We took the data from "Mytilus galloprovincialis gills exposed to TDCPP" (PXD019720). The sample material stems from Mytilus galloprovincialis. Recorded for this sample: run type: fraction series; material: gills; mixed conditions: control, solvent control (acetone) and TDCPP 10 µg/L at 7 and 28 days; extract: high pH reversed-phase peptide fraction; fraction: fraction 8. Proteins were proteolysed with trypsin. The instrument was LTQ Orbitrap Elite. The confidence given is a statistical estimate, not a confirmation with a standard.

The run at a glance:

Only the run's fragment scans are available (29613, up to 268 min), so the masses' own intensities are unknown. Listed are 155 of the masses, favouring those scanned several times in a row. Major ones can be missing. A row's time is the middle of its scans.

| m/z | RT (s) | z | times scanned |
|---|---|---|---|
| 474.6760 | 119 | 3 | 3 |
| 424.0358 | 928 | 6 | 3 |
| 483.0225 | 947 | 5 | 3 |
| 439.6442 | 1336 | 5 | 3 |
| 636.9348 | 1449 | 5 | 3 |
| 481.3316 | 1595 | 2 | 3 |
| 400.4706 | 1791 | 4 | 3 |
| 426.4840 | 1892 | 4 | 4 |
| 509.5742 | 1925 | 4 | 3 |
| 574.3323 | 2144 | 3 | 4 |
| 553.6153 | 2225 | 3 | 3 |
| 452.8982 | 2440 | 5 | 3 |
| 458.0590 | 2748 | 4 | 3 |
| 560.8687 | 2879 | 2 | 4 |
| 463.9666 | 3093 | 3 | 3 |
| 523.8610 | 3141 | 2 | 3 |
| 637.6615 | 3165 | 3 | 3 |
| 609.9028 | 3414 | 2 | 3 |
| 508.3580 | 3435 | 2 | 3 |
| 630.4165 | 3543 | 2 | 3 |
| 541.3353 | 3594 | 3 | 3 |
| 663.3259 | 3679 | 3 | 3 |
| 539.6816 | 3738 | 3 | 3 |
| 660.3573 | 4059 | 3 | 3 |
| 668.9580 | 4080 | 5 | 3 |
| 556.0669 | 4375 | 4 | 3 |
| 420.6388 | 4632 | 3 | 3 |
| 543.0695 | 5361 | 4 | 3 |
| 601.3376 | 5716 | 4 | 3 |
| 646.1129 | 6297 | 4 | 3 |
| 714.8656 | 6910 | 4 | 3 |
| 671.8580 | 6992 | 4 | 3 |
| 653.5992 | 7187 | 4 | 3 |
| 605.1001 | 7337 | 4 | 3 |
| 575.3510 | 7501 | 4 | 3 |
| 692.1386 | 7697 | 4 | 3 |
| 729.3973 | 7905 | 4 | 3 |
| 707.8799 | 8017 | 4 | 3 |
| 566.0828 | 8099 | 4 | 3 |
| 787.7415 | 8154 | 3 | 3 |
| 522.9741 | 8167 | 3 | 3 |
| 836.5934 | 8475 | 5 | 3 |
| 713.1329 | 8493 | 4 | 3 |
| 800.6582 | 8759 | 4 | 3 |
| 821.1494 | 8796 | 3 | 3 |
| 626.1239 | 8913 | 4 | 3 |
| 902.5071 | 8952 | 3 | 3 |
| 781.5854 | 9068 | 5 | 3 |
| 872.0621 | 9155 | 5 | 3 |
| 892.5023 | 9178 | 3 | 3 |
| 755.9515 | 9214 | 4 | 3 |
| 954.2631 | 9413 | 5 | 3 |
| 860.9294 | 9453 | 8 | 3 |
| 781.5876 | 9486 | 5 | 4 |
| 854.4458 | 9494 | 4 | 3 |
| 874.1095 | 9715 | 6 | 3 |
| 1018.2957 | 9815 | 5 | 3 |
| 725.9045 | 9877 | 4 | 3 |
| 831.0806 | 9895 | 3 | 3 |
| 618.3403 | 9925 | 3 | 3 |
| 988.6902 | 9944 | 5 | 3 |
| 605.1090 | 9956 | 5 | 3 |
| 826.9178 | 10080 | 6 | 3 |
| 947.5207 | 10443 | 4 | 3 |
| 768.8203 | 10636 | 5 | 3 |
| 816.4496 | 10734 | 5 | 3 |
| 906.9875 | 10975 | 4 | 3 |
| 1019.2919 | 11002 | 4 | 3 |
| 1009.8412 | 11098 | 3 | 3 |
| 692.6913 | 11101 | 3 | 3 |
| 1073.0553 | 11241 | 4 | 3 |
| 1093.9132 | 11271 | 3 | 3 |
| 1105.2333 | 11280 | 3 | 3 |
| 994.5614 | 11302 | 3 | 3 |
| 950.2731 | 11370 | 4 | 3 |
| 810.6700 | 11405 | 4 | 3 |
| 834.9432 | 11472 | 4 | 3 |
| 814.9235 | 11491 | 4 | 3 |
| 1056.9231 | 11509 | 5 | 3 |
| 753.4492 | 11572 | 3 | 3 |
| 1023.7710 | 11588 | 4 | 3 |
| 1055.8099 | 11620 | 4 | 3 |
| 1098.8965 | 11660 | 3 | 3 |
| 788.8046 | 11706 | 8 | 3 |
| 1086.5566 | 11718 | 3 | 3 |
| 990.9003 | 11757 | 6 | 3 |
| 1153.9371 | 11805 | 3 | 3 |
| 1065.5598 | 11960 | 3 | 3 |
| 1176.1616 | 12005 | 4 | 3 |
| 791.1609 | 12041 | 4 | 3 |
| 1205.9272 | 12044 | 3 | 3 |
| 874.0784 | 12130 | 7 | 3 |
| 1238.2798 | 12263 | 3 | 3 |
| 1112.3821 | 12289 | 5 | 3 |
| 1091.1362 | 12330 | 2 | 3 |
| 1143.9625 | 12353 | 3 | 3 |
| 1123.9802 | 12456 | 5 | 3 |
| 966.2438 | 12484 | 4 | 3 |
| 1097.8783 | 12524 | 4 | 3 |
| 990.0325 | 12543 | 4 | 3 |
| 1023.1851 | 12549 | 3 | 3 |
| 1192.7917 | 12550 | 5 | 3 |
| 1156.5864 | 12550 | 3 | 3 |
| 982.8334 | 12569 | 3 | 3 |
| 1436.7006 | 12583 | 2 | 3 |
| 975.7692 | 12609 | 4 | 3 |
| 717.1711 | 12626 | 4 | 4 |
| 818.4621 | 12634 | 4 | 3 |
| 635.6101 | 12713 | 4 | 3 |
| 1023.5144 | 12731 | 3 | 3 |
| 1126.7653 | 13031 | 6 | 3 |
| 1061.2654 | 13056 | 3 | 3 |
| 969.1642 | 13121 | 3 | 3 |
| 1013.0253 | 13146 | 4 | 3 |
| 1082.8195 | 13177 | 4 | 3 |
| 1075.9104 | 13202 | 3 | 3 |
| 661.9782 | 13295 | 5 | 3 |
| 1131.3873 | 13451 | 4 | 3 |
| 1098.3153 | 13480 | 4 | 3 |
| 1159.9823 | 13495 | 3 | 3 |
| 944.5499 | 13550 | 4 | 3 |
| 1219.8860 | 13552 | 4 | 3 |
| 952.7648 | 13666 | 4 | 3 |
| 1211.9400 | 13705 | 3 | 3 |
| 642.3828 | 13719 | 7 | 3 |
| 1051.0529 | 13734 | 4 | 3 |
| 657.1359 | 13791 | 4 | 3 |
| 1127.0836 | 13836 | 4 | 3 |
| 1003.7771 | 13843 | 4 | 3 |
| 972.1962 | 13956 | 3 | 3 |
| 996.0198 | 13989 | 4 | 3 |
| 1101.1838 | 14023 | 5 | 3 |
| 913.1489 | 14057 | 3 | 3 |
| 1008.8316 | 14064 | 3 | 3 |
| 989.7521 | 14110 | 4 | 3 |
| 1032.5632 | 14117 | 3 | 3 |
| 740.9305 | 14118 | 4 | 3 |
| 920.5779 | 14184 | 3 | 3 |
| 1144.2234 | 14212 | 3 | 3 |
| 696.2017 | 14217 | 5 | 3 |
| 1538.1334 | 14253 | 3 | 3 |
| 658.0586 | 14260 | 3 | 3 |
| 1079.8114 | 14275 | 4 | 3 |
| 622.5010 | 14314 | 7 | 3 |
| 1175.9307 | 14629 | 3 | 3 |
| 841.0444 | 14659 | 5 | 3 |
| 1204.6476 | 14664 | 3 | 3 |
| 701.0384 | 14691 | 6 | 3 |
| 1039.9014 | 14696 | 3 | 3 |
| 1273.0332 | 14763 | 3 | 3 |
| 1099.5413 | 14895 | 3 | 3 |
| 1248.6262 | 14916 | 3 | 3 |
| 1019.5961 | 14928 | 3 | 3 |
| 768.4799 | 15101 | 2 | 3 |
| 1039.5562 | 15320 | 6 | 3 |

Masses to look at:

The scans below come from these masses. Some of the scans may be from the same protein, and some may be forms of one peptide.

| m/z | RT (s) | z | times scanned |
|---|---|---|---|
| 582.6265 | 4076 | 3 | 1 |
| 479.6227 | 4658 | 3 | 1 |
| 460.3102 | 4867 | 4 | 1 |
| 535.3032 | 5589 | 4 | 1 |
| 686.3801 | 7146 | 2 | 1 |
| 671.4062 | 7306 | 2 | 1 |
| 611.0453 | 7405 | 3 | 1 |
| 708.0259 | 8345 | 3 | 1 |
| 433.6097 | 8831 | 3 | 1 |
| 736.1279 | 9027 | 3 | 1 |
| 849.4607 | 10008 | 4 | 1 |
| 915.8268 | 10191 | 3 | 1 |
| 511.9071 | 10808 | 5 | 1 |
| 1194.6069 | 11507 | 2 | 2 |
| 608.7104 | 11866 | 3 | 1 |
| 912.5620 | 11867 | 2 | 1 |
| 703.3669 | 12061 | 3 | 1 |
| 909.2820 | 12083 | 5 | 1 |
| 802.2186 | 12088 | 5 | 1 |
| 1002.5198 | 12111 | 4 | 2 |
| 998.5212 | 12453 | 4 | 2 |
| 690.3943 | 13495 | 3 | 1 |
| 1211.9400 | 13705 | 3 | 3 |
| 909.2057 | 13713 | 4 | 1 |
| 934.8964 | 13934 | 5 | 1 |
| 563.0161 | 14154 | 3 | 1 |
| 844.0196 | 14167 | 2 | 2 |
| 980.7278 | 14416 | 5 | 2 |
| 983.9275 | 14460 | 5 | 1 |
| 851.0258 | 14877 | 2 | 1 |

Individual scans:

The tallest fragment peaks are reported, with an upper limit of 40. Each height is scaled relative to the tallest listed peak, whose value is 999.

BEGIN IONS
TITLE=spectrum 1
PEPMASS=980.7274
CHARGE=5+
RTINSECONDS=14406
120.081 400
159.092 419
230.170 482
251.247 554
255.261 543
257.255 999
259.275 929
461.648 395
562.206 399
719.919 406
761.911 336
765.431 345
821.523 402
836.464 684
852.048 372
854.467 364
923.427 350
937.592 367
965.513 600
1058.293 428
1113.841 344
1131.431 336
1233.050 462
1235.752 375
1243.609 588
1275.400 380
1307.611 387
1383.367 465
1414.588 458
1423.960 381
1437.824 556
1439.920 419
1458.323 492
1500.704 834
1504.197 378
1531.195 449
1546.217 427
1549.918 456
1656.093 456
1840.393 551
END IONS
Explained peaks: 120.081 = immonium F; 159.092 = immonium W; 230.170 = cleaved tag; 765.431 = y7; 836.464 = y8; 965.513 = y9; 1235.752 = b6; 1243.609 = y11; 1500.704 = y13; 1549.918 = b10
Possible peptides:
* (+229.16)-K(+229.16)YSVWIGGSILASLSTFQQMWISK(+229.16)QEYDEAGPSIVHR (toss-up)

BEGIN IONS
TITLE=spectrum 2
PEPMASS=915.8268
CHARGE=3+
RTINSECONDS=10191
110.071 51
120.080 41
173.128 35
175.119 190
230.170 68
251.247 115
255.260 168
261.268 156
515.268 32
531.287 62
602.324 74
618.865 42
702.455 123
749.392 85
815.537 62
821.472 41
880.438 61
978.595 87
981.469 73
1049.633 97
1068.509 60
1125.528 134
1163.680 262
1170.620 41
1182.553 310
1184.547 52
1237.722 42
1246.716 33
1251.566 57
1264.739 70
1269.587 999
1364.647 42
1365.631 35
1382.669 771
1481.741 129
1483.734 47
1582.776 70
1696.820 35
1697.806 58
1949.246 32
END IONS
Explained peaks: 120.080 = immonium F; 175.119 = y1; 230.170 = cleaved tag; 531.287 = y5; 602.324 = y6; 702.455 = b2; 749.392 = y7; 815.537 = b3; 880.438 = y8; 978.595 = b4; 981.469 = y9; 1049.633 = b5; 1068.509 = y10; 1125.528 = y11; 1163.680 = b6; 1182.553 = y12; 1246.716 = b7-H2O; 1251.566 = y13-H2O; 1264.739 = b7; 1269.587 = y13; 1364.647 = y14-H2O; 1365.631 = y14-NH3; 1382.669 = y14; 1481.741 = y15; 1582.776 = y16; 1696.820 = y17
Possible peptides:
* (+229.16)-K(+229.16)DLYANTVLSGGSTMFAGIADR (near certain)

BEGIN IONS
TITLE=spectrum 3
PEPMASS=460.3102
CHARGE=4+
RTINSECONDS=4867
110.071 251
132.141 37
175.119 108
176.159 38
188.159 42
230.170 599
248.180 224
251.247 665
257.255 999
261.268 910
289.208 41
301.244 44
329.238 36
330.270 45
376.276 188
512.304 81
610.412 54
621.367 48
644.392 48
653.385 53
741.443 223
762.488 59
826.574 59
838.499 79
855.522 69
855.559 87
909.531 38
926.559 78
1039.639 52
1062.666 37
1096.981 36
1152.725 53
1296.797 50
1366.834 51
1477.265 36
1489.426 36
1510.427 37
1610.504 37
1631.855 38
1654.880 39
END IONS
Explained peaks: 230.170 = cleaved tag; 301.244 = a1; 329.238 = b1; 376.276 = y1; 644.392 = y3-NH3; 741.443 = y4-NH3; 838.499 = y5-NH3; 855.522 = y5; 909.531 = y6-NH3; 926.559 = y6; 1039.639 = y7; 1152.725 = y8
Possible peptides:
* (+229.16)-VK(+229.16)IIAPPERK(+229.16) (near certain)

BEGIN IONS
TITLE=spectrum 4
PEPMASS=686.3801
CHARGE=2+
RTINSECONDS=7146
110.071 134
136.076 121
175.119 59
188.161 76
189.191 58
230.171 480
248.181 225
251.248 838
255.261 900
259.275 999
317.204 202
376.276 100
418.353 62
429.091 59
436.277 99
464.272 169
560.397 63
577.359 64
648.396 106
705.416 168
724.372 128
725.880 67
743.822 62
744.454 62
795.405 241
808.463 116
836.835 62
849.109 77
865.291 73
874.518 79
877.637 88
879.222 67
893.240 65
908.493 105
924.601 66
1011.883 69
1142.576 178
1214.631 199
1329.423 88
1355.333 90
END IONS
Explained peaks: 230.171 = cleaved tag; 317.204 = b1; 376.276 = y1; 436.277 = a2; 464.272 = b2; 577.359 = b3; 648.396 = b4; 705.416 = b5; 724.372 = y4; 795.405 = y5; 908.493 = y6
Possible peptides:
* (+229.16)-SFIAGMC(+57.02)K(+229.16) (near certain)

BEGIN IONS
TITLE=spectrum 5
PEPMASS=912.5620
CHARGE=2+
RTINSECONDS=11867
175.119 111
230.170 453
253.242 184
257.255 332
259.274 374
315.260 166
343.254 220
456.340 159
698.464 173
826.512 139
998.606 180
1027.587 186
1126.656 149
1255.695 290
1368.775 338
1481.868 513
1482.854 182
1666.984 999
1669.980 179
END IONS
Explained peaks: 175.119 = y1; 230.170 = cleaved tag; 315.260 = a1; 343.254 = b1; 456.340 = b2; 698.464 = b4; 826.512 = y7; 998.606 = b8; 1027.587 = y10; 1126.656 = y11; 1255.695 = y12; 1368.775 = y13; 1481.868 = y14
Possible peptides:
* (+229.16)-IILEVGGSPLQVLTR (near certain)

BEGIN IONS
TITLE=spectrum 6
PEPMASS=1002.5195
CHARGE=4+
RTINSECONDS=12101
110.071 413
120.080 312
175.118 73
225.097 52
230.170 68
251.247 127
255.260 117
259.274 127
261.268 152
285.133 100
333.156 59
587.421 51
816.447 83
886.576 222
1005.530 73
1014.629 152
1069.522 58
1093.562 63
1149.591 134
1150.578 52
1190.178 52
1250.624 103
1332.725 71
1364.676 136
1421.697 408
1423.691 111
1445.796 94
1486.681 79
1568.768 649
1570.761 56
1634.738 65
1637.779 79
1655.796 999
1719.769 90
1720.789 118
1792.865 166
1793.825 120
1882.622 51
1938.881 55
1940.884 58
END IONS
Explained peaks: 110.071 = immonium H; 120.080 = immonium F; 175.118 = y1; 230.170 = cleaved tag; 587.421 = b1; 886.576 = b4; 1005.530 = y9-CH4SO; 1014.629 = b5; 1069.522 = y9; 1250.624 = y12-CH4SO; 1332.725 = b8; 1364.676 = y14-CH4SO; 1421.697 = y15-CH4SO; 1445.796 = b9; 1655.796 = y17-CH4SO; 1719.769 = y17
Possible peptides:
* (+229.16)-K(+229.16)LADQC(+57.02)TGLQGFLIFHSFGGGTGSGFTSLLM(+15.99)ER (very likely)

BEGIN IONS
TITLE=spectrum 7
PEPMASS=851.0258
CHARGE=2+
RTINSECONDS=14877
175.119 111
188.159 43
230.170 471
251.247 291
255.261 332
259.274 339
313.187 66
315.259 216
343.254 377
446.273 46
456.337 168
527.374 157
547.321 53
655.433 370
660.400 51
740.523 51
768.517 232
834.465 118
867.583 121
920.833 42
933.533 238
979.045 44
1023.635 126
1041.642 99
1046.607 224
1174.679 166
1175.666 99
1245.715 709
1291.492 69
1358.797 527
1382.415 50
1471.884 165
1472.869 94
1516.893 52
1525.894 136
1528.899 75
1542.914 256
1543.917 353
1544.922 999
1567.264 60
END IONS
Explained peaks: 175.119 = y1; 230.170 = cleaved tag; 313.187 = int(IAQ); 315.259 = a1; 343.254 = b1; 446.273 = y4; 456.337 = b2; 527.374 = b3; 547.321 = y5; 655.433 = b4; 660.400 = y6; 740.523 = a5; 768.517 = b5; 834.465 = y8; 867.583 = b6; 933.533 = y9; 1023.635 = b8-H2O; 1041.642 = b8; 1174.679 = y11; 1245.715 = y12; 1358.797 = y13
Possible peptides:
* (+229.16)-LIAQIVSSITASLR (near certain)

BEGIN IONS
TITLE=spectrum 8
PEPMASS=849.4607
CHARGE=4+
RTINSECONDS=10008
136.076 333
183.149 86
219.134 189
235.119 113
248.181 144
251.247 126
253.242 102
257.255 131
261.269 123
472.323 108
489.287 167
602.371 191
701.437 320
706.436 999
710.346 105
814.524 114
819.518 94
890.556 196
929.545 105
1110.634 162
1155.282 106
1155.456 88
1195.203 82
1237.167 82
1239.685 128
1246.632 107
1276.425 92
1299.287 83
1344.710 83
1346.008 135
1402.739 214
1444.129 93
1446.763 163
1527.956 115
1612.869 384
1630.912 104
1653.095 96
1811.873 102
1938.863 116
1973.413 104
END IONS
Explained peaks: 136.076 = immonium Y; 235.119 = int(PH); 472.323 = y4; 489.287 = b3; 602.371 = b4; 701.437 = b5; 706.436 = y6; 814.524 = b6; 819.518 = y7; 890.556 = y8; 929.545 = b7; 1110.634 = y10; 1239.685 = y11; 1344.710 = b12; 1402.739 = y12; 1612.869 = y14
Possible peptides:
* (+229.16)-TTGIVLDSGDGVTHTVPIYEGYALPHAILR (very likely)

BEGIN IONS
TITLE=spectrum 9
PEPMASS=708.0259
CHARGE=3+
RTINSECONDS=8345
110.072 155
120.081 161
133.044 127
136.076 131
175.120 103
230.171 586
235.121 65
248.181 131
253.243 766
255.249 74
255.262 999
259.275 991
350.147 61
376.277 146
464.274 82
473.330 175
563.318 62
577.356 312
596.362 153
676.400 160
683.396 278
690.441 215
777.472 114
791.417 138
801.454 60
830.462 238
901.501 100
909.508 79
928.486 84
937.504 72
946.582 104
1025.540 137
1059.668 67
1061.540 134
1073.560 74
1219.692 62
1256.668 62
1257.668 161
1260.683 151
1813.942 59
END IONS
Explained peaks: 110.072 = immonium H; 120.081 = immonium F; 133.044 = immonium C(cam); 175.120 = y1; 230.171 = cleaved tag; 350.147 = int(PHD); 464.274 = b2; 563.318 = y5; 577.356 = b3; 676.400 = y6; 690.441 = b4; 777.472 = b5; 909.508 = a6; 928.486 = y8; 937.504 = b6; 1025.540 = y9; 1061.540 = parent 2+
Possible peptides:
* (+229.16)-SFLLSC(+57.02)C(+57.02)PHDILSSTR (near certain)
Probable second peptide in the scan: (+229.16)-MK(+229.16)VELC(+57.02)AFSGYK(+229.16) [z=3] - 376.277 = y1; 596.362 = y3; 683.396 = y4; 830.462 = y5; 901.501 = y6; 946.582 = b4; 1059.668 = b5; 1219.692 = b6

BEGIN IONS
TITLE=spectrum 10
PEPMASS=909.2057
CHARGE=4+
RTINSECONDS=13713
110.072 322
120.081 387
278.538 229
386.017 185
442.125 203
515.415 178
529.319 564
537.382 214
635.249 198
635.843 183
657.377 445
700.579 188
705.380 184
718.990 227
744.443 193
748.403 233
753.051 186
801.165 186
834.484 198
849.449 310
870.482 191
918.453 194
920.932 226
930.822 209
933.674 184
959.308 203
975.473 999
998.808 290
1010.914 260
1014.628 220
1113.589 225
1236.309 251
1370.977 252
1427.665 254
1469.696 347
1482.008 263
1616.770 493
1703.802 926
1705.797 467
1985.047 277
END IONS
Explained peaks: 110.072 = immonium H; 120.081 = immonium F; 529.319 = b3; 657.377 = b4; 748.403 = y6; 849.449 = y7; 918.453 = b6; 920.932 = y18 2+; 975.473 = b7; 1469.696 = y15; 1616.770 = y16; 1703.802 = y17
Possible peptides:
* (+229.16)-LADQC(+57.02)TGLQGFLIFHSFGGGTGSGFTSLLMER (very likely)

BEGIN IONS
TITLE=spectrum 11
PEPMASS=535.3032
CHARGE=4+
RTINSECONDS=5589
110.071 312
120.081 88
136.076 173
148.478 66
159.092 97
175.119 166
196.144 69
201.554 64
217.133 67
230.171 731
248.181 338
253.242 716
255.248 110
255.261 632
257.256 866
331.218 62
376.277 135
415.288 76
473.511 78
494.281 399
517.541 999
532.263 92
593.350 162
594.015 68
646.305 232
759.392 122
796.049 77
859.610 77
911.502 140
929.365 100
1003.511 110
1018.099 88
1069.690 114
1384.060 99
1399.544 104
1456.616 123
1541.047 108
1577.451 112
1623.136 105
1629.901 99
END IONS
Explained peaks: 110.071 = immonium H; 120.081 = immonium F; 136.076 = immonium Y; 175.119 = y1; 230.171 = cleaved tag; 331.218 = b1; 494.281 = b2; 532.263 = y4; 593.350 = b3; 646.305 = y5; 759.392 = y6; 1003.511 = y8
Possible peptides:
* (+229.16)-TYVQGK(+229.16)PFINYGHR (near certain)

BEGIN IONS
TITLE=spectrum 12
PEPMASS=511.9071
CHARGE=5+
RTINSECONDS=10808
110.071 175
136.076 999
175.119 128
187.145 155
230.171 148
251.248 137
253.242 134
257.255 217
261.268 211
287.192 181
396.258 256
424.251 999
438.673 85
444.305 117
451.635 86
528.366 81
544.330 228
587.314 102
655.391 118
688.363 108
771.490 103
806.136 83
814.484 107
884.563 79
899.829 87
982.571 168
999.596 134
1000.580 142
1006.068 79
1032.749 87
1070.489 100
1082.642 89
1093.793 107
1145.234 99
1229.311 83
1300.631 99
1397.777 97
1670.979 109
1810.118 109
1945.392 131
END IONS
Explained peaks: 110.071 = immonium H; 136.076 = immonium Y; 175.119 = y1; 230.171 = cleaved tag; 287.192 = b1; 396.258 = a2; 424.251 = b2; 444.305 = y3; 544.330 = int(GK(+229.16)E); 587.314 = b3; 655.391 = y5-NH3; 688.363 = b4; 771.490 = y6; 884.563 = y7; 982.571 = y8-NH3; 999.596 = y8
Possible peptides:
* (+229.16)-GHYTIGK(+229.16)EIVDLVLDRIR (toss-up)
* (+229.16)-GHYTIGK(+229.16)EIVDLVLDRLR (toss-up)
The I/L forms fit the peaks equally well.

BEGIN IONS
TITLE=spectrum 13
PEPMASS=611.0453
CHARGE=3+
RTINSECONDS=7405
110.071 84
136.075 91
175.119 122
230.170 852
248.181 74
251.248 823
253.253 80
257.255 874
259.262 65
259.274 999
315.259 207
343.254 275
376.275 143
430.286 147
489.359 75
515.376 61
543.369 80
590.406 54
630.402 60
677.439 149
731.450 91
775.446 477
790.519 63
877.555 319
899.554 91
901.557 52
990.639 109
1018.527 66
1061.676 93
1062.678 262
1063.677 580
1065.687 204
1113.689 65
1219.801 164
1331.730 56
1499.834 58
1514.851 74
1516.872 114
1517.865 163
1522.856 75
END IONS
Explained peaks: 136.075 = immonium Y; 175.119 = y1; 230.170 = cleaved tag; 315.259 = a1; 343.254 = b1; 775.446 = y7; 1018.527 = y9
Possible peptides:
* (+229.16)-IIK(+229.16)QDGPLGLYR (very likely)

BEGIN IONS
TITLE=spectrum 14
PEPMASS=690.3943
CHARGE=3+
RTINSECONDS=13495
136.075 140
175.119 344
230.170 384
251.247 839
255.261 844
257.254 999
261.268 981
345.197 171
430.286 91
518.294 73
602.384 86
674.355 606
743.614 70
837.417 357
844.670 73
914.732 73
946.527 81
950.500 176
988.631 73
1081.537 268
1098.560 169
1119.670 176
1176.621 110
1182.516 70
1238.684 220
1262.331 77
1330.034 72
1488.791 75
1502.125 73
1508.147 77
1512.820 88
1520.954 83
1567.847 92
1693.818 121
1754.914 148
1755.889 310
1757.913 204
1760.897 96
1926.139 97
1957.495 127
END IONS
Explained peaks: 136.075 = immonium Y; 175.119 = y1; 230.170 = cleaved tag; 345.197 = b1; 430.286 = a2; 518.294 = y4; 602.384 = int(LMK(+229.16)); 674.355 = b4; 837.417 = b5; 950.500 = b6; 988.631 = y6; 1081.537 = b7; 1119.670 = y7
Possible peptides:
* (+229.16)-DLTDYLMK(+229.16)ILTER (near certain)

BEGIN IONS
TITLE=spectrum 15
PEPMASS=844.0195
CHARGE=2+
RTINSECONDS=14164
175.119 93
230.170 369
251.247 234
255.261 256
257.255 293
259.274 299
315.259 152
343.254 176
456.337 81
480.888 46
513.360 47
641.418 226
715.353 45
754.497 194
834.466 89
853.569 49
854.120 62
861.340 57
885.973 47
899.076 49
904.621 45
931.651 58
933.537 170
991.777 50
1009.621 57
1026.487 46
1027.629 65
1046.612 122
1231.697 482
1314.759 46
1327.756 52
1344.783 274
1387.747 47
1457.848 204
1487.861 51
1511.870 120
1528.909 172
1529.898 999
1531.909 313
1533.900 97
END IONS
Explained peaks: 175.119 = y1; 230.170 = cleaved tag; 315.259 = a1; 343.254 = b1; 456.337 = b2; 513.360 = b3; 641.418 = b4; 754.497 = b5; 834.466 = y8; 853.569 = b6; 933.537 = y9; 1009.621 = b8-H2O; 1027.629 = b8; 1046.612 = y10; 1231.697 = y12; 1327.756 = y13-NH3; 1344.783 = y13
Possible peptides:
* (+229.16)-LIGQIVSSITASLR (near certain)

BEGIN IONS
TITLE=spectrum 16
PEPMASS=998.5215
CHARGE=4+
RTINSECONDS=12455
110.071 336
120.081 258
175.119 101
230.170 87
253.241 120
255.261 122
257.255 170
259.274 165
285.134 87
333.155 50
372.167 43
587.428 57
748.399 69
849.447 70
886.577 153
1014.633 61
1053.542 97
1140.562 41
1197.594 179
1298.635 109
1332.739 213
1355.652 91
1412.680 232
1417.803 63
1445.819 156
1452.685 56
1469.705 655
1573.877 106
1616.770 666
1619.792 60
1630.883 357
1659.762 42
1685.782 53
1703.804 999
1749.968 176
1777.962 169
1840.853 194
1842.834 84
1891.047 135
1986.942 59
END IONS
Relative to scan 6, this peptide measures about 15.99 Da lighter. Shared peaks include scan 6's b1, b4, b5, b8, b9 and y1. Moved by the same mass: that scan's y9 to 1053.542, y17 to 1703.804.
Explained peaks: 110.071 = immonium H; 120.081 = immonium F; 175.119 = y1; 230.170 = cleaved tag; 285.134 = int(FH); 333.155 = int(QGF); 372.167 = int(FHS); 587.428 = b1; 748.399 = y6; 849.447 = y7; 886.577 = b4; 1014.633 = b5; 1053.542 = y9; 1140.562 = y10; 1197.594 = y11; 1298.635 = y12; 1332.739 = b8; 1355.652 = y13; 1412.680 = y14; 1445.819 = b9; 1452.685 = y15-NH3; 1469.705 = y15; 1573.877 = b10; 1616.770 = y16; 1630.883 = b11; 1685.782 = y17-H2O; 1703.804 = y17; 1749.968 = a12; 1777.962 = b12; 1840.853 = y18; 1891.047 = b13
Possible peptides:
* (+229.16)-K(+229.16)LADQC(+57.02)TGLQGFLIFHSFGGGTGSGFTSLLMER (near certain)

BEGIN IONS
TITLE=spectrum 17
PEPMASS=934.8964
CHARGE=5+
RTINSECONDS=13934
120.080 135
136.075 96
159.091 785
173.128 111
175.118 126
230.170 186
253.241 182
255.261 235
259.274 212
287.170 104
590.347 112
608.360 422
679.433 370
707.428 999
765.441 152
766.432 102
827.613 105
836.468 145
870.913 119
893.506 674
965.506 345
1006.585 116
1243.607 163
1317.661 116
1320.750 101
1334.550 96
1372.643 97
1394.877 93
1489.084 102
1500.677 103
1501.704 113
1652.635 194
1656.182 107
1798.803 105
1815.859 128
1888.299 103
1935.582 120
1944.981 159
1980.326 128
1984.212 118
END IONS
Explained peaks: 120.080 = immonium F; 136.075 = immonium Y; 159.091 = immonium W; 175.118 = y1; 230.170 = cleaved tag; 590.347 = b3-H2O; 608.360 = b3; 679.433 = a4; 707.428 = b4; 765.441 = y7; 836.468 = y8; 893.506 = b5; 965.506 = y9; 1006.585 = b6; 1243.607 = y11; 1320.750 = b10; 1372.643 = y12; 1944.981 = y15
Possible peptides:
* K(+229.16)YSVWIGGSILASLSTFQQMWISK(+229.16)QEYDEAGPSIVHR (likely)
* (+229.16)-KYSVWIGGSILASLSTFQQMWISK(+229.16)QEYDEAGPSIVHR (long shot)
The peaks do not settle the modification site.

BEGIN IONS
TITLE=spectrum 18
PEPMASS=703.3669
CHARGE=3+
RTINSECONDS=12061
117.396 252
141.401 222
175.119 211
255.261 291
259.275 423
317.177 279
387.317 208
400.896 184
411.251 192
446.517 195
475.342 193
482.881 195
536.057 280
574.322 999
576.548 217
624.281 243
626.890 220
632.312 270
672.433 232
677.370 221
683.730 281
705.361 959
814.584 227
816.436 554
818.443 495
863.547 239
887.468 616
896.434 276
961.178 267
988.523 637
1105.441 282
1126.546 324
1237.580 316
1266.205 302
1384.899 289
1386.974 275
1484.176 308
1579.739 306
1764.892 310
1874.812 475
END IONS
Explained peaks: 175.119 = y1; 574.322 = b3; 632.312 = y5; 677.370 = a4; 705.361 = b4; 816.436 = y7; 818.443 = b5; 887.468 = y8; 988.523 = y9
Possible peptides:
* (+229.16)-ALC(+57.02)MLSNTTAIAEAWAR (near certain)

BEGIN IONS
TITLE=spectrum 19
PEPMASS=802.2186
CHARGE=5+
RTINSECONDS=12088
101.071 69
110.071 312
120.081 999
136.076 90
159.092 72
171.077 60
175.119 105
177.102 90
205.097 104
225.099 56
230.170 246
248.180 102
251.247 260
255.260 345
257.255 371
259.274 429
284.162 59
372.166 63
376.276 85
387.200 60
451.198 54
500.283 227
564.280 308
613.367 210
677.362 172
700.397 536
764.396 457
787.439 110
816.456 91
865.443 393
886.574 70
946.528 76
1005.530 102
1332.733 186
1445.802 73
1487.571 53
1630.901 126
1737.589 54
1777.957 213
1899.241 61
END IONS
Same neutral mass as scan 6, in a different charge state and at about the same time. The peaks in common include scan 6's b4, b8, b9 and y1.
Explained peaks: 101.071 = immonium Q; 110.071 = immonium H; 120.081 = immonium F; 175.119 = y1; 177.102 = int(GF-CO); 205.097 = int(GF); 225.099 = int(HS); 230.170 = cleaved tag; 372.166 = int(FHS); 387.200 = y3-CH4SO; 451.198 = y3; 500.283 = y4-CH4SO; 564.280 = y4; 613.367 = y5-CH4SO; 677.362 = y5; 700.397 = y6-CH4SO; 764.396 = y6; 787.439 = b10 2+; 865.443 = y7; 886.574 = b4; 1005.530 = y9-CH4SO; 1332.733 = b8; 1445.802 = b9; 1630.901 = b11; 1777.957 = b12
Possible peptides:
* (+229.16)-K(+229.16)LADQC(+57.02)TGLQGFLIFHSFGGGTGSGFTSLLM(+15.99)ER (very likely)

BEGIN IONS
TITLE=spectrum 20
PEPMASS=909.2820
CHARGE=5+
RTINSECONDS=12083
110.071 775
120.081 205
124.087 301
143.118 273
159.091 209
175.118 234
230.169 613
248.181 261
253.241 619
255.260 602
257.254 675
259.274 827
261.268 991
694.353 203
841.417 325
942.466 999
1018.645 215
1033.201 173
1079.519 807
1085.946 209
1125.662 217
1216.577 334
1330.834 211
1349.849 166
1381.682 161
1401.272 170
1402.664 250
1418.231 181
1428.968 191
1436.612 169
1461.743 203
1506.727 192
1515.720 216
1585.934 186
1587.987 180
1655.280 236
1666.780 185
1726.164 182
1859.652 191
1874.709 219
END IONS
Explained peaks: 110.071 = immonium H; 143.118 = a2; 159.091 = immonium W; 175.118 = y1; 230.169 = cleaved tag; 694.353 = y5; 1018.645 = b7; 1515.720 = y22-H2O 2+
Possible peptides:
* GILTLK(+229.16)YPIEHGIVTNWDDMQK(+229.16)IWHHTYYNELR (toss-up)

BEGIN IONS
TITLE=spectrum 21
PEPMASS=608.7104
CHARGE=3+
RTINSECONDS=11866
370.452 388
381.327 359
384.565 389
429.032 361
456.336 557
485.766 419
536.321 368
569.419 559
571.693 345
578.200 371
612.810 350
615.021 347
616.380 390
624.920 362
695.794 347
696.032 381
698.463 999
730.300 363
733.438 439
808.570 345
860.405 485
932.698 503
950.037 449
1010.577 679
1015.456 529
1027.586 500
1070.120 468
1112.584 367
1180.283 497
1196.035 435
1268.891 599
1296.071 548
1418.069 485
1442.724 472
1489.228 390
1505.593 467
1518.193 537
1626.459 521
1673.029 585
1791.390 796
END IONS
The same neutral mass as scan 5, at another charge and at about the same time. The peaks in common include scan 5's b2, b4 and y10.
Explained peaks: 456.336 = b2; 569.419 = b3; 616.380 = y5; 698.463 = b4; 1027.586 = y10
Possible peptides:
* (+229.16)-IILEVGGSPLQVLTR (very likely)

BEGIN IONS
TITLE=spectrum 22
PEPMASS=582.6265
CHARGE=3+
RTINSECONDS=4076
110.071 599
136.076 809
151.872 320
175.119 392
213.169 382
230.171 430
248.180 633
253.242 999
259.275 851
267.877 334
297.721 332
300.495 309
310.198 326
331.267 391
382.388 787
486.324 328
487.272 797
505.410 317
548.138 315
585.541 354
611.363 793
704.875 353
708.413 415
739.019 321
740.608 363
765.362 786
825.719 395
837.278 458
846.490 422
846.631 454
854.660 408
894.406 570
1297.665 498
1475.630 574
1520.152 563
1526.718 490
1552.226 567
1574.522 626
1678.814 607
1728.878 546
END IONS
Explained peaks: 110.071 = immonium H; 136.076 = immonium Y; 175.119 = y1; 230.171 = cleaved tag; 487.272 = b2; 611.363 = y5; 708.413 = y6; 765.362 = b4; 894.406 = b5
Possible peptides:
* (+229.16)-QEYDESGPSIVHR (near certain)

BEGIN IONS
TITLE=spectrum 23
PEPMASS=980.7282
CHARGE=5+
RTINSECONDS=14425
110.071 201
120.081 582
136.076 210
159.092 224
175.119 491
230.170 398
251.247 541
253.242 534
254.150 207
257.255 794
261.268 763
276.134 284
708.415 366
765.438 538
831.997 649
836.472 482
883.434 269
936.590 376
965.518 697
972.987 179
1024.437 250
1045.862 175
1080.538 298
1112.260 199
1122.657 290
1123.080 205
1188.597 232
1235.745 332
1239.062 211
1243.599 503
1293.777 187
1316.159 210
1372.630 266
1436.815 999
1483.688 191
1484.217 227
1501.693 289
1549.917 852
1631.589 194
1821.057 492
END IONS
Explained peaks: 110.071 = immonium H; 120.081 = immonium F; 136.076 = immonium Y; 159.092 = immonium W; 175.119 = y1; 230.170 = cleaved tag; 276.134 = int(FQ); 708.415 = y6; 765.438 = y7; 831.997 = b11 2+; 836.472 = y8; 936.590 = b4; 965.518 = y9; 972.987 = y15 2+; 1080.538 = y10; 1122.657 = b5; 1235.745 = b6; 1243.599 = y11; 1316.159 = y20 2+; 1372.630 = y12; 1436.815 = b9; 1483.688 = y13-NH3; 1549.917 = b10; 1821.057 = b13
Possible peptides:
* (+229.16)-K(+229.16)YSVWIGGSILASLSTFQQMWISK(+229.16)QEYDEAGPSIVHR (very likely)

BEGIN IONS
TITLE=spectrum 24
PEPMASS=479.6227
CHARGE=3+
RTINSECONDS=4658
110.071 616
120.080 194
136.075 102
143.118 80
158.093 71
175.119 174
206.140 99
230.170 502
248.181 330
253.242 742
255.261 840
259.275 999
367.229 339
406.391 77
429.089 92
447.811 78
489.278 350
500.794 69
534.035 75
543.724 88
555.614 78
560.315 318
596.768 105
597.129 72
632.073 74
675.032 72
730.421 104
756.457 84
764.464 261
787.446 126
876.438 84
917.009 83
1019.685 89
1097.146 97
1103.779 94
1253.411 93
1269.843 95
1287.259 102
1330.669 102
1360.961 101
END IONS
Explained peaks: 110.071 = immonium H; 158.093 = y1-NH3; 175.119 = y1; 230.170 = cleaved tag; 367.229 = b1; 489.278 = y5; 560.315 = y6; 730.421 = y8; 764.464 = b6; 787.446 = y9
Possible peptides:
* (+229.16)-HLVAGGIAGAVSR (near certain)

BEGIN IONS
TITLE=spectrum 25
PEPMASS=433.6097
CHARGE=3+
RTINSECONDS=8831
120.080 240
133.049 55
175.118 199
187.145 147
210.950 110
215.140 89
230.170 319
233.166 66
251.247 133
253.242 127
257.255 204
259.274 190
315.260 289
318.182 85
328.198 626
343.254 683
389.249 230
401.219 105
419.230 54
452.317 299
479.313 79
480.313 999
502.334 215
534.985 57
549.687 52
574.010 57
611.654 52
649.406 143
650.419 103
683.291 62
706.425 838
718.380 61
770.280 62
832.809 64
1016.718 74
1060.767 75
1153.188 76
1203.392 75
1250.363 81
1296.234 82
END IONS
Explained peaks: 120.080 = immonium F; 175.118 = y1; 187.145 = int(IT-CO); 215.140 = int(IT); 230.170 = cleaved tag; 315.260 = a1; 318.182 = int(LGF); 343.254 = b1; 389.249 = y3; 419.230 = int(GFIT); 452.317 = a2; 480.313 = b2; 502.334 = y4; 649.406 = y5; 650.419 = b4; 706.425 = y6
Possible peptides:
* (+229.16)-LHLGFITIR (near certain)

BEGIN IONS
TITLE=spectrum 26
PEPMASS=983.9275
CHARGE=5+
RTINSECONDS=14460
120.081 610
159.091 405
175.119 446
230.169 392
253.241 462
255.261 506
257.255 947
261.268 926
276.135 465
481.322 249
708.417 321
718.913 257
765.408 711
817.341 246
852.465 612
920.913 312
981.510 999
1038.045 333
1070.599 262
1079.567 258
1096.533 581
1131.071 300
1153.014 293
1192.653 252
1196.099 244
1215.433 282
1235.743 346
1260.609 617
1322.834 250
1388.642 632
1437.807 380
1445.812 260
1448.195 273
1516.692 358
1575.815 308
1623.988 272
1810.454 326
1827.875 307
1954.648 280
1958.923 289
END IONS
Explained peaks: 120.081 = immonium F; 159.091 = immonium W; 175.119 = y1; 230.169 = cleaved tag; 708.417 = y6; 718.913 = b9 2+; 852.465 = y8; 981.510 = y9; 1096.533 = y10; 1196.099 = y18 2+; 1235.743 = b6; 1388.642 = y12; 1448.195 = y22 2+; 1516.692 = y13
Possible peptides:
* (+229.16)-K(+229.16)YSVWIGGSILASLSTFQQMWISK(+229.16)QEYDESGPSIVHR (very likely)

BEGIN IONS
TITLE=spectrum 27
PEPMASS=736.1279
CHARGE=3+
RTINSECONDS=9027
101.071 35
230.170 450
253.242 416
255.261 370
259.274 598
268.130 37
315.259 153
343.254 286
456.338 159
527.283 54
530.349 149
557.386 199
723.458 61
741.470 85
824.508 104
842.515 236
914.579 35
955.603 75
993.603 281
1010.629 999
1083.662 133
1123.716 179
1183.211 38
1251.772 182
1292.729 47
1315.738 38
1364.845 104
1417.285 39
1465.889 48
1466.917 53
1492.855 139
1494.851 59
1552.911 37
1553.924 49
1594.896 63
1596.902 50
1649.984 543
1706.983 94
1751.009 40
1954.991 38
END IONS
Explained peaks: 101.071 = immonium Q; 230.170 = cleaved tag; 315.259 = a1; 343.254 = b1; 456.338 = b2; 527.283 = int(PSTLQ); 530.349 = y3; 557.386 = b3; 723.458 = b5-H2O; 741.470 = b5; 824.508 = b6-H2O; 842.515 = b6; 955.603 = b7; 993.603 = y8-NH3; 1010.629 = y8; 1083.662 = b8; 1123.716 = y9; 1251.772 = y10; 1364.845 = y11; 1465.889 = y12; 1649.984 = y14
Possible peptides:
* (+229.16)-IITPSTLQIPGGLRPGK(+229.16) (near certain)

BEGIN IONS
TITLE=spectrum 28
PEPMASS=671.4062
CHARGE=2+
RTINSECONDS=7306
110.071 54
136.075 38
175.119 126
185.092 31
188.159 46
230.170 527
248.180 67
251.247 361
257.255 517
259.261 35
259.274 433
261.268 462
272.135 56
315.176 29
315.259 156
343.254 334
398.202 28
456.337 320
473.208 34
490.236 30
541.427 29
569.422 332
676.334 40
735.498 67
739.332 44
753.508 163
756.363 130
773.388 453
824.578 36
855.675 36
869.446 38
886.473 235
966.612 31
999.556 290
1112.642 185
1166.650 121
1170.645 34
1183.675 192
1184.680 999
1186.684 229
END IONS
Explained peaks: 175.119 = y1; 230.170 = cleaved tag; 272.135 = y2-NH3; 315.259 = a1; 343.254 = b1; 398.202 = int(PSVN); 456.337 = b2; 473.208 = y4-NH3; 490.236 = y4; 541.427 = a3; 569.422 = b3; 676.334 = y6; 735.498 = b5-H2O; 753.508 = b5; 756.363 = y7-NH3; 773.388 = y7; 869.446 = y8-NH3; 886.473 = y8; 966.612 = b7; 999.556 = y9
Possible peptides:
* (+229.16)-LILPSVNSNR (near certain)

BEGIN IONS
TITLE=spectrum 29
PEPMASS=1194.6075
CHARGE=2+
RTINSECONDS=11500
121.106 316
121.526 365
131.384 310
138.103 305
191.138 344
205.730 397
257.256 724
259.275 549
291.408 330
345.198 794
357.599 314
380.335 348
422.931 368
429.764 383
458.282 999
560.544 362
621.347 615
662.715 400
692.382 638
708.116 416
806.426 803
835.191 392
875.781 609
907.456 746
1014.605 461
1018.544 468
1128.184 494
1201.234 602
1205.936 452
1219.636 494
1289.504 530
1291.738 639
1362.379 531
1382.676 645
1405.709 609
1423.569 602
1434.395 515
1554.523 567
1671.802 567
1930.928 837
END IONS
Relative to scan 2, this peptide measures about 357.26 Da lighter. Recurring here: scan 2's y14. Shifted by that mass: that scan's b2 to 345.198 (b1 here), b3 to 458.282 (b2 here), b4 to 621.347 (b3 here), b5 to 692.382 (b4 here), b6 to 806.426 (b5 here).
Explained peaks: 345.198 = b1; 458.282 = b2; 621.347 = b3; 692.382 = b4; 806.426 = b5; 1382.676 = y14; 1930.928 = y19
Possible peptides:
* (+229.16)-DLYANTVLSGGSTMFAGIADR (very likely)

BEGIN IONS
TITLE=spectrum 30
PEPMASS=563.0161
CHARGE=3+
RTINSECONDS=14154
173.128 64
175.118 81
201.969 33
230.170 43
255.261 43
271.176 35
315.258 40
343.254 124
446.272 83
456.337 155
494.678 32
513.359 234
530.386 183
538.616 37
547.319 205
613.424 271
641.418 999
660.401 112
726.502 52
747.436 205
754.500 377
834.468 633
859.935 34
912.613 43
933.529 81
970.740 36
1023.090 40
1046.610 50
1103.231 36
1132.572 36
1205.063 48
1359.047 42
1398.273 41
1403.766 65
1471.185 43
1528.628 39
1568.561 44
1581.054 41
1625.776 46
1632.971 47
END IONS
Same neutral mass as scan 15, at another charge and at about the same time. Recurring here: scan 15's b2, b3, b4, b5, y1, y8, y9 and y10.
Explained peaks: 175.118 = y1; 230.170 = cleaved tag; 271.176 = y2-NH3; 315.258 = a1; 343.254 = b1; 446.272 = y4; 456.337 = b2; 513.359 = b3; 547.319 = y5; 613.424 = a4; 641.418 = b4; 660.401 = y6; 726.502 = a5; 747.436 = y7; 754.500 = b5; 834.468 = y8; 933.529 = y9; 1046.610 = y10
Possible peptides:
* (+229.16)-LIGQIVSSITASLR (near certain)

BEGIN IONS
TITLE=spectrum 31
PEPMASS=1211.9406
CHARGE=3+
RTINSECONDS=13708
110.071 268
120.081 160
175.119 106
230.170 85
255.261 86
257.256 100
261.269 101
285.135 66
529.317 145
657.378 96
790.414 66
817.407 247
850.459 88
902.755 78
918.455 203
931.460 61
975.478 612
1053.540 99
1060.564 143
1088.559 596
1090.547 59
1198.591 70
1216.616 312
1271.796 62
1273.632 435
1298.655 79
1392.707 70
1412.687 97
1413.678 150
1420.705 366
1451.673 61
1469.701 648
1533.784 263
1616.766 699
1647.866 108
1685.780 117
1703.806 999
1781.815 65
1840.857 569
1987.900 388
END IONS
The same neutral mass as scan 10, at another charge and at about the same time. Shared peaks include scan 10's b3, b4, b6, b7, y15, y16 and y17.
Explained peaks: 110.071 = immonium H; 120.081 = immonium F; 175.119 = y1; 230.170 = cleaved tag; 285.135 = int(FH); 529.317 = b3; 657.378 = b4; 817.407 = b5; 918.455 = b6; 975.478 = b7; 1053.540 = y9; 1060.564 = a8; 1088.559 = b8; 1198.591 = b9-H2O; 1216.616 = b9; 1273.632 = b10; 1298.655 = y12; 1392.707 = a11; 1412.687 = y14; 1413.678 = y14 isotope; 1420.705 = b11; 1451.673 = y15-H2O; 1469.701 = y15; 1533.784 = b12; 1616.766 = y16; 1685.780 = y17-H2O; 1703.806 = y17; 1840.857 = y18; 1987.900 = y19
Possible peptides:
* (+229.16)-LADQC(+57.02)TGLQGFLIFHSFGGGTGSGFTSLLMER (near certain)

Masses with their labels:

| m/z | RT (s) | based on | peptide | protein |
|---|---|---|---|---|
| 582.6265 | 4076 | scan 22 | (+229.16)-QEYDESGPSIVHR | Actin beta/gamma 1 (A0A8B6EY33) |
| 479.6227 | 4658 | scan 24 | (+229.16)-HLVAGGIAGAVSR | Solute carrier family 25 (Mitochondrial phosphate transporter), member 23/24/25/41 (A0A8B6GJA5) |
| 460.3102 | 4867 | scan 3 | (+229.16)-VK(+229.16)IIAPPERK(+229.16) | a variant or close relative of Actin beta/gamma 1 (A0A8B6EY33) |
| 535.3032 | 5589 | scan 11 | (+229.16)-TYVQGK(+229.16)PFINYGHR | Galectin 1 (A0A0C5Q4E5) |
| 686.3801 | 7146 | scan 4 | (+229.16)-SFIAGMC(+57.02)K(+229.16) | N-acetyl-D-glucosamine kinase (A0A8B6CSN9) |
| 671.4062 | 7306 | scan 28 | (+229.16)-LILPSVNSNR | Selenium-binding protein 1 (A0A8B6CLA2) |
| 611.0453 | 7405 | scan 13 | (+229.16)-IIK(+229.16)QDGPLGLYR | Solute carrier family 25 (Mitochondrial phosphate transporter), member 23/24/25/41 (A0A8B6GJA5) |
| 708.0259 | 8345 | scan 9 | (+229.16)-SFLLSC(+57.02)C(+57.02)PHDILSSTR | RNA-binding protein Luc7-like 2 (A0A8B6HBZ9) |
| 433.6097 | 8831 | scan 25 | (+229.16)-LHLGFITIR | RNA-binding protein Luc7-like 2 (A0A8B6HBZ9) |
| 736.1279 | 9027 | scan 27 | (+229.16)-IITPSTLQIPGGLRPGK(+229.16) | Galectin 1 (A0A0C5Q4E5) |
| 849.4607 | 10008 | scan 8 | (+229.16)-TTGIVLDSGDGVTHTVPIYEGYALPHAILR | Actin beta/gamma 1 (A0A8B6EY33) |
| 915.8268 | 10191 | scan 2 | (+229.16)-K(+229.16)DLYANTVLSGGSTMFAGIADR | a variant or close relative of Actin beta/gamma 1 (A0A8B6EY33) |
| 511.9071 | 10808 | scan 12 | (+229.16)-GHYTIGK(+229.16)EIVDLVLDRIR (I or L uncertain) | Tubulin alpha chain (A0A8B6G8A7) |
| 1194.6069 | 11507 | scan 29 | (+229.16)-DLYANTVLSGGSTMFAGIADR | a variant or close relative of Actin beta/gamma 1 (A0A8B6EY33) |
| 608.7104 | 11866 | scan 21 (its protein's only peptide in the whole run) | (+229.16)-IILEVGGSPLQVLTR | Uncharacterized protein (A0A8B6DED3) (rests on one peptide) |
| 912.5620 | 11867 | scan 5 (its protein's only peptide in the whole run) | (+229.16)-IILEVGGSPLQVLTR | Uncharacterized protein (A0A8B6DED3) (rests on one peptide) |
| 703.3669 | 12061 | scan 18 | (+229.16)-ALC(+57.02)MLSNTTAIAEAWAR | a variant or close relative of Tubulin alpha chain (A0A8B6G8A7) |
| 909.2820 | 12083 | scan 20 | GILTLK(+229.16)YPIEHGIVTNWDDMQK(+229.16)IWHHTYYNELR (uncertain) | a variant or close relative of Actin beta/gamma 1 (A0A8B6EY33), if the peptide is right |
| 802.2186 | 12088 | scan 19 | (+229.16)-K(+229.16)LADQC(+57.02)TGLQGFLIFHSFGGGTGSGFTSLLM(+15.99)ER | Tubulin alpha chain (A0A8B6G8A7) |
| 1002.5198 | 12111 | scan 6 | (+229.16)-K(+229.16)LADQC(+57.02)TGLQGFLIFHSFGGGTGSGFTSLLM(+15.99)ER | Tubulin alpha chain (A0A8B6G8A7) |
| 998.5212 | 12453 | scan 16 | (+229.16)-K(+229.16)LADQC(+57.02)TGLQGFLIFHSFGGGTGSGFTSLLMER | Tubulin alpha chain (A0A8B6G8A7) |
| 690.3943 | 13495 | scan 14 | (+229.16)-DLTDYLMK(+229.16)ILTER | Actin beta/gamma 1 (A0A8B6EY33) |
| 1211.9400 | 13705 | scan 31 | (+229.16)-LADQC(+57.02)TGLQGFLIFHSFGGGTGSGFTSLLMER | Tubulin alpha chain (A0A8B6G8A7) |
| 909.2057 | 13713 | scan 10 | (+229.16)-LADQC(+57.02)TGLQGFLIFHSFGGGTGSGFTSLLMER | Tubulin alpha chain (A0A8B6G8A7) |
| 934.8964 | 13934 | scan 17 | K(+229.16)YSVWIGGSILASLSTFQQMWISK(+229.16)QEYDEAGPSIVHR (site uncertain) | a variant or close relative of Actin beta/gamma 1 (A0A8B6EY33) |
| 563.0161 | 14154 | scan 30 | (+229.16)-LIGQIVSSITASLR | Tubulin alpha chain (A0A8B6G8A7) |
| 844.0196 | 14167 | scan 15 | (+229.16)-LIGQIVSSITASLR | Tubulin alpha chain (A0A8B6G8A7) |
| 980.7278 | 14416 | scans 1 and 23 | (+229.16)-K(+229.16)YSVWIGGSILASLSTFQQMWISK(+229.16)QEYDEAGPSIVHR | a variant or close relative of Actin beta/gamma 1 (A0A8B6EY33) |
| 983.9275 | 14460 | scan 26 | (+229.16)-K(+229.16)YSVWIGGSILASLSTFQQMWISK(+229.16)QEYDESGPSIVHR | Actin beta/gamma 1 (A0A8B6EY33) |
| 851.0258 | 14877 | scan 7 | (+229.16)-LIAQIVSSITASLR | a variant or close relative of Tubulin alpha chain (A0A8B6G8A7) |

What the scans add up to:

- Scans 2, 3, 8, 14, 17, 22, 23, 26 and 29: 8 peptides of Actin beta/gamma 1 (MGAL_10B003772, A0A8B6EY33) or of its close relatives. Scans 1 and 20 may belong here too.
- Scans 6, 7, 10, 12, 15, 16, 18, 19, 30 and 31: 6 peptides of Tubulin alpha chain (MGAL_10B003789, A0A8B6G8A7) or of its close relatives.
- Scans 9 and 25: 2 peptides of RNA-binding protein Luc7-like 2 (MGAL_10B029633, A0A8B6HBZ9). These scans cover residues 38-53 and 214-222 of its 392 residues.
- Scans 11 and 27: 2 peptides of Galectin 1 (A0A0C5Q4E5). These scans cover residues 8-24 and 106-119 of its 555 residues.
- Scans 13 and 24: 2 peptides of Solute carrier family 25 (Mitochondrial phosphate transporter), member 23/24/25/41 (MGAL_10B016271, A0A8B6GJA5). These scans cover residues 290-302 and 521-532 of its 681 residues.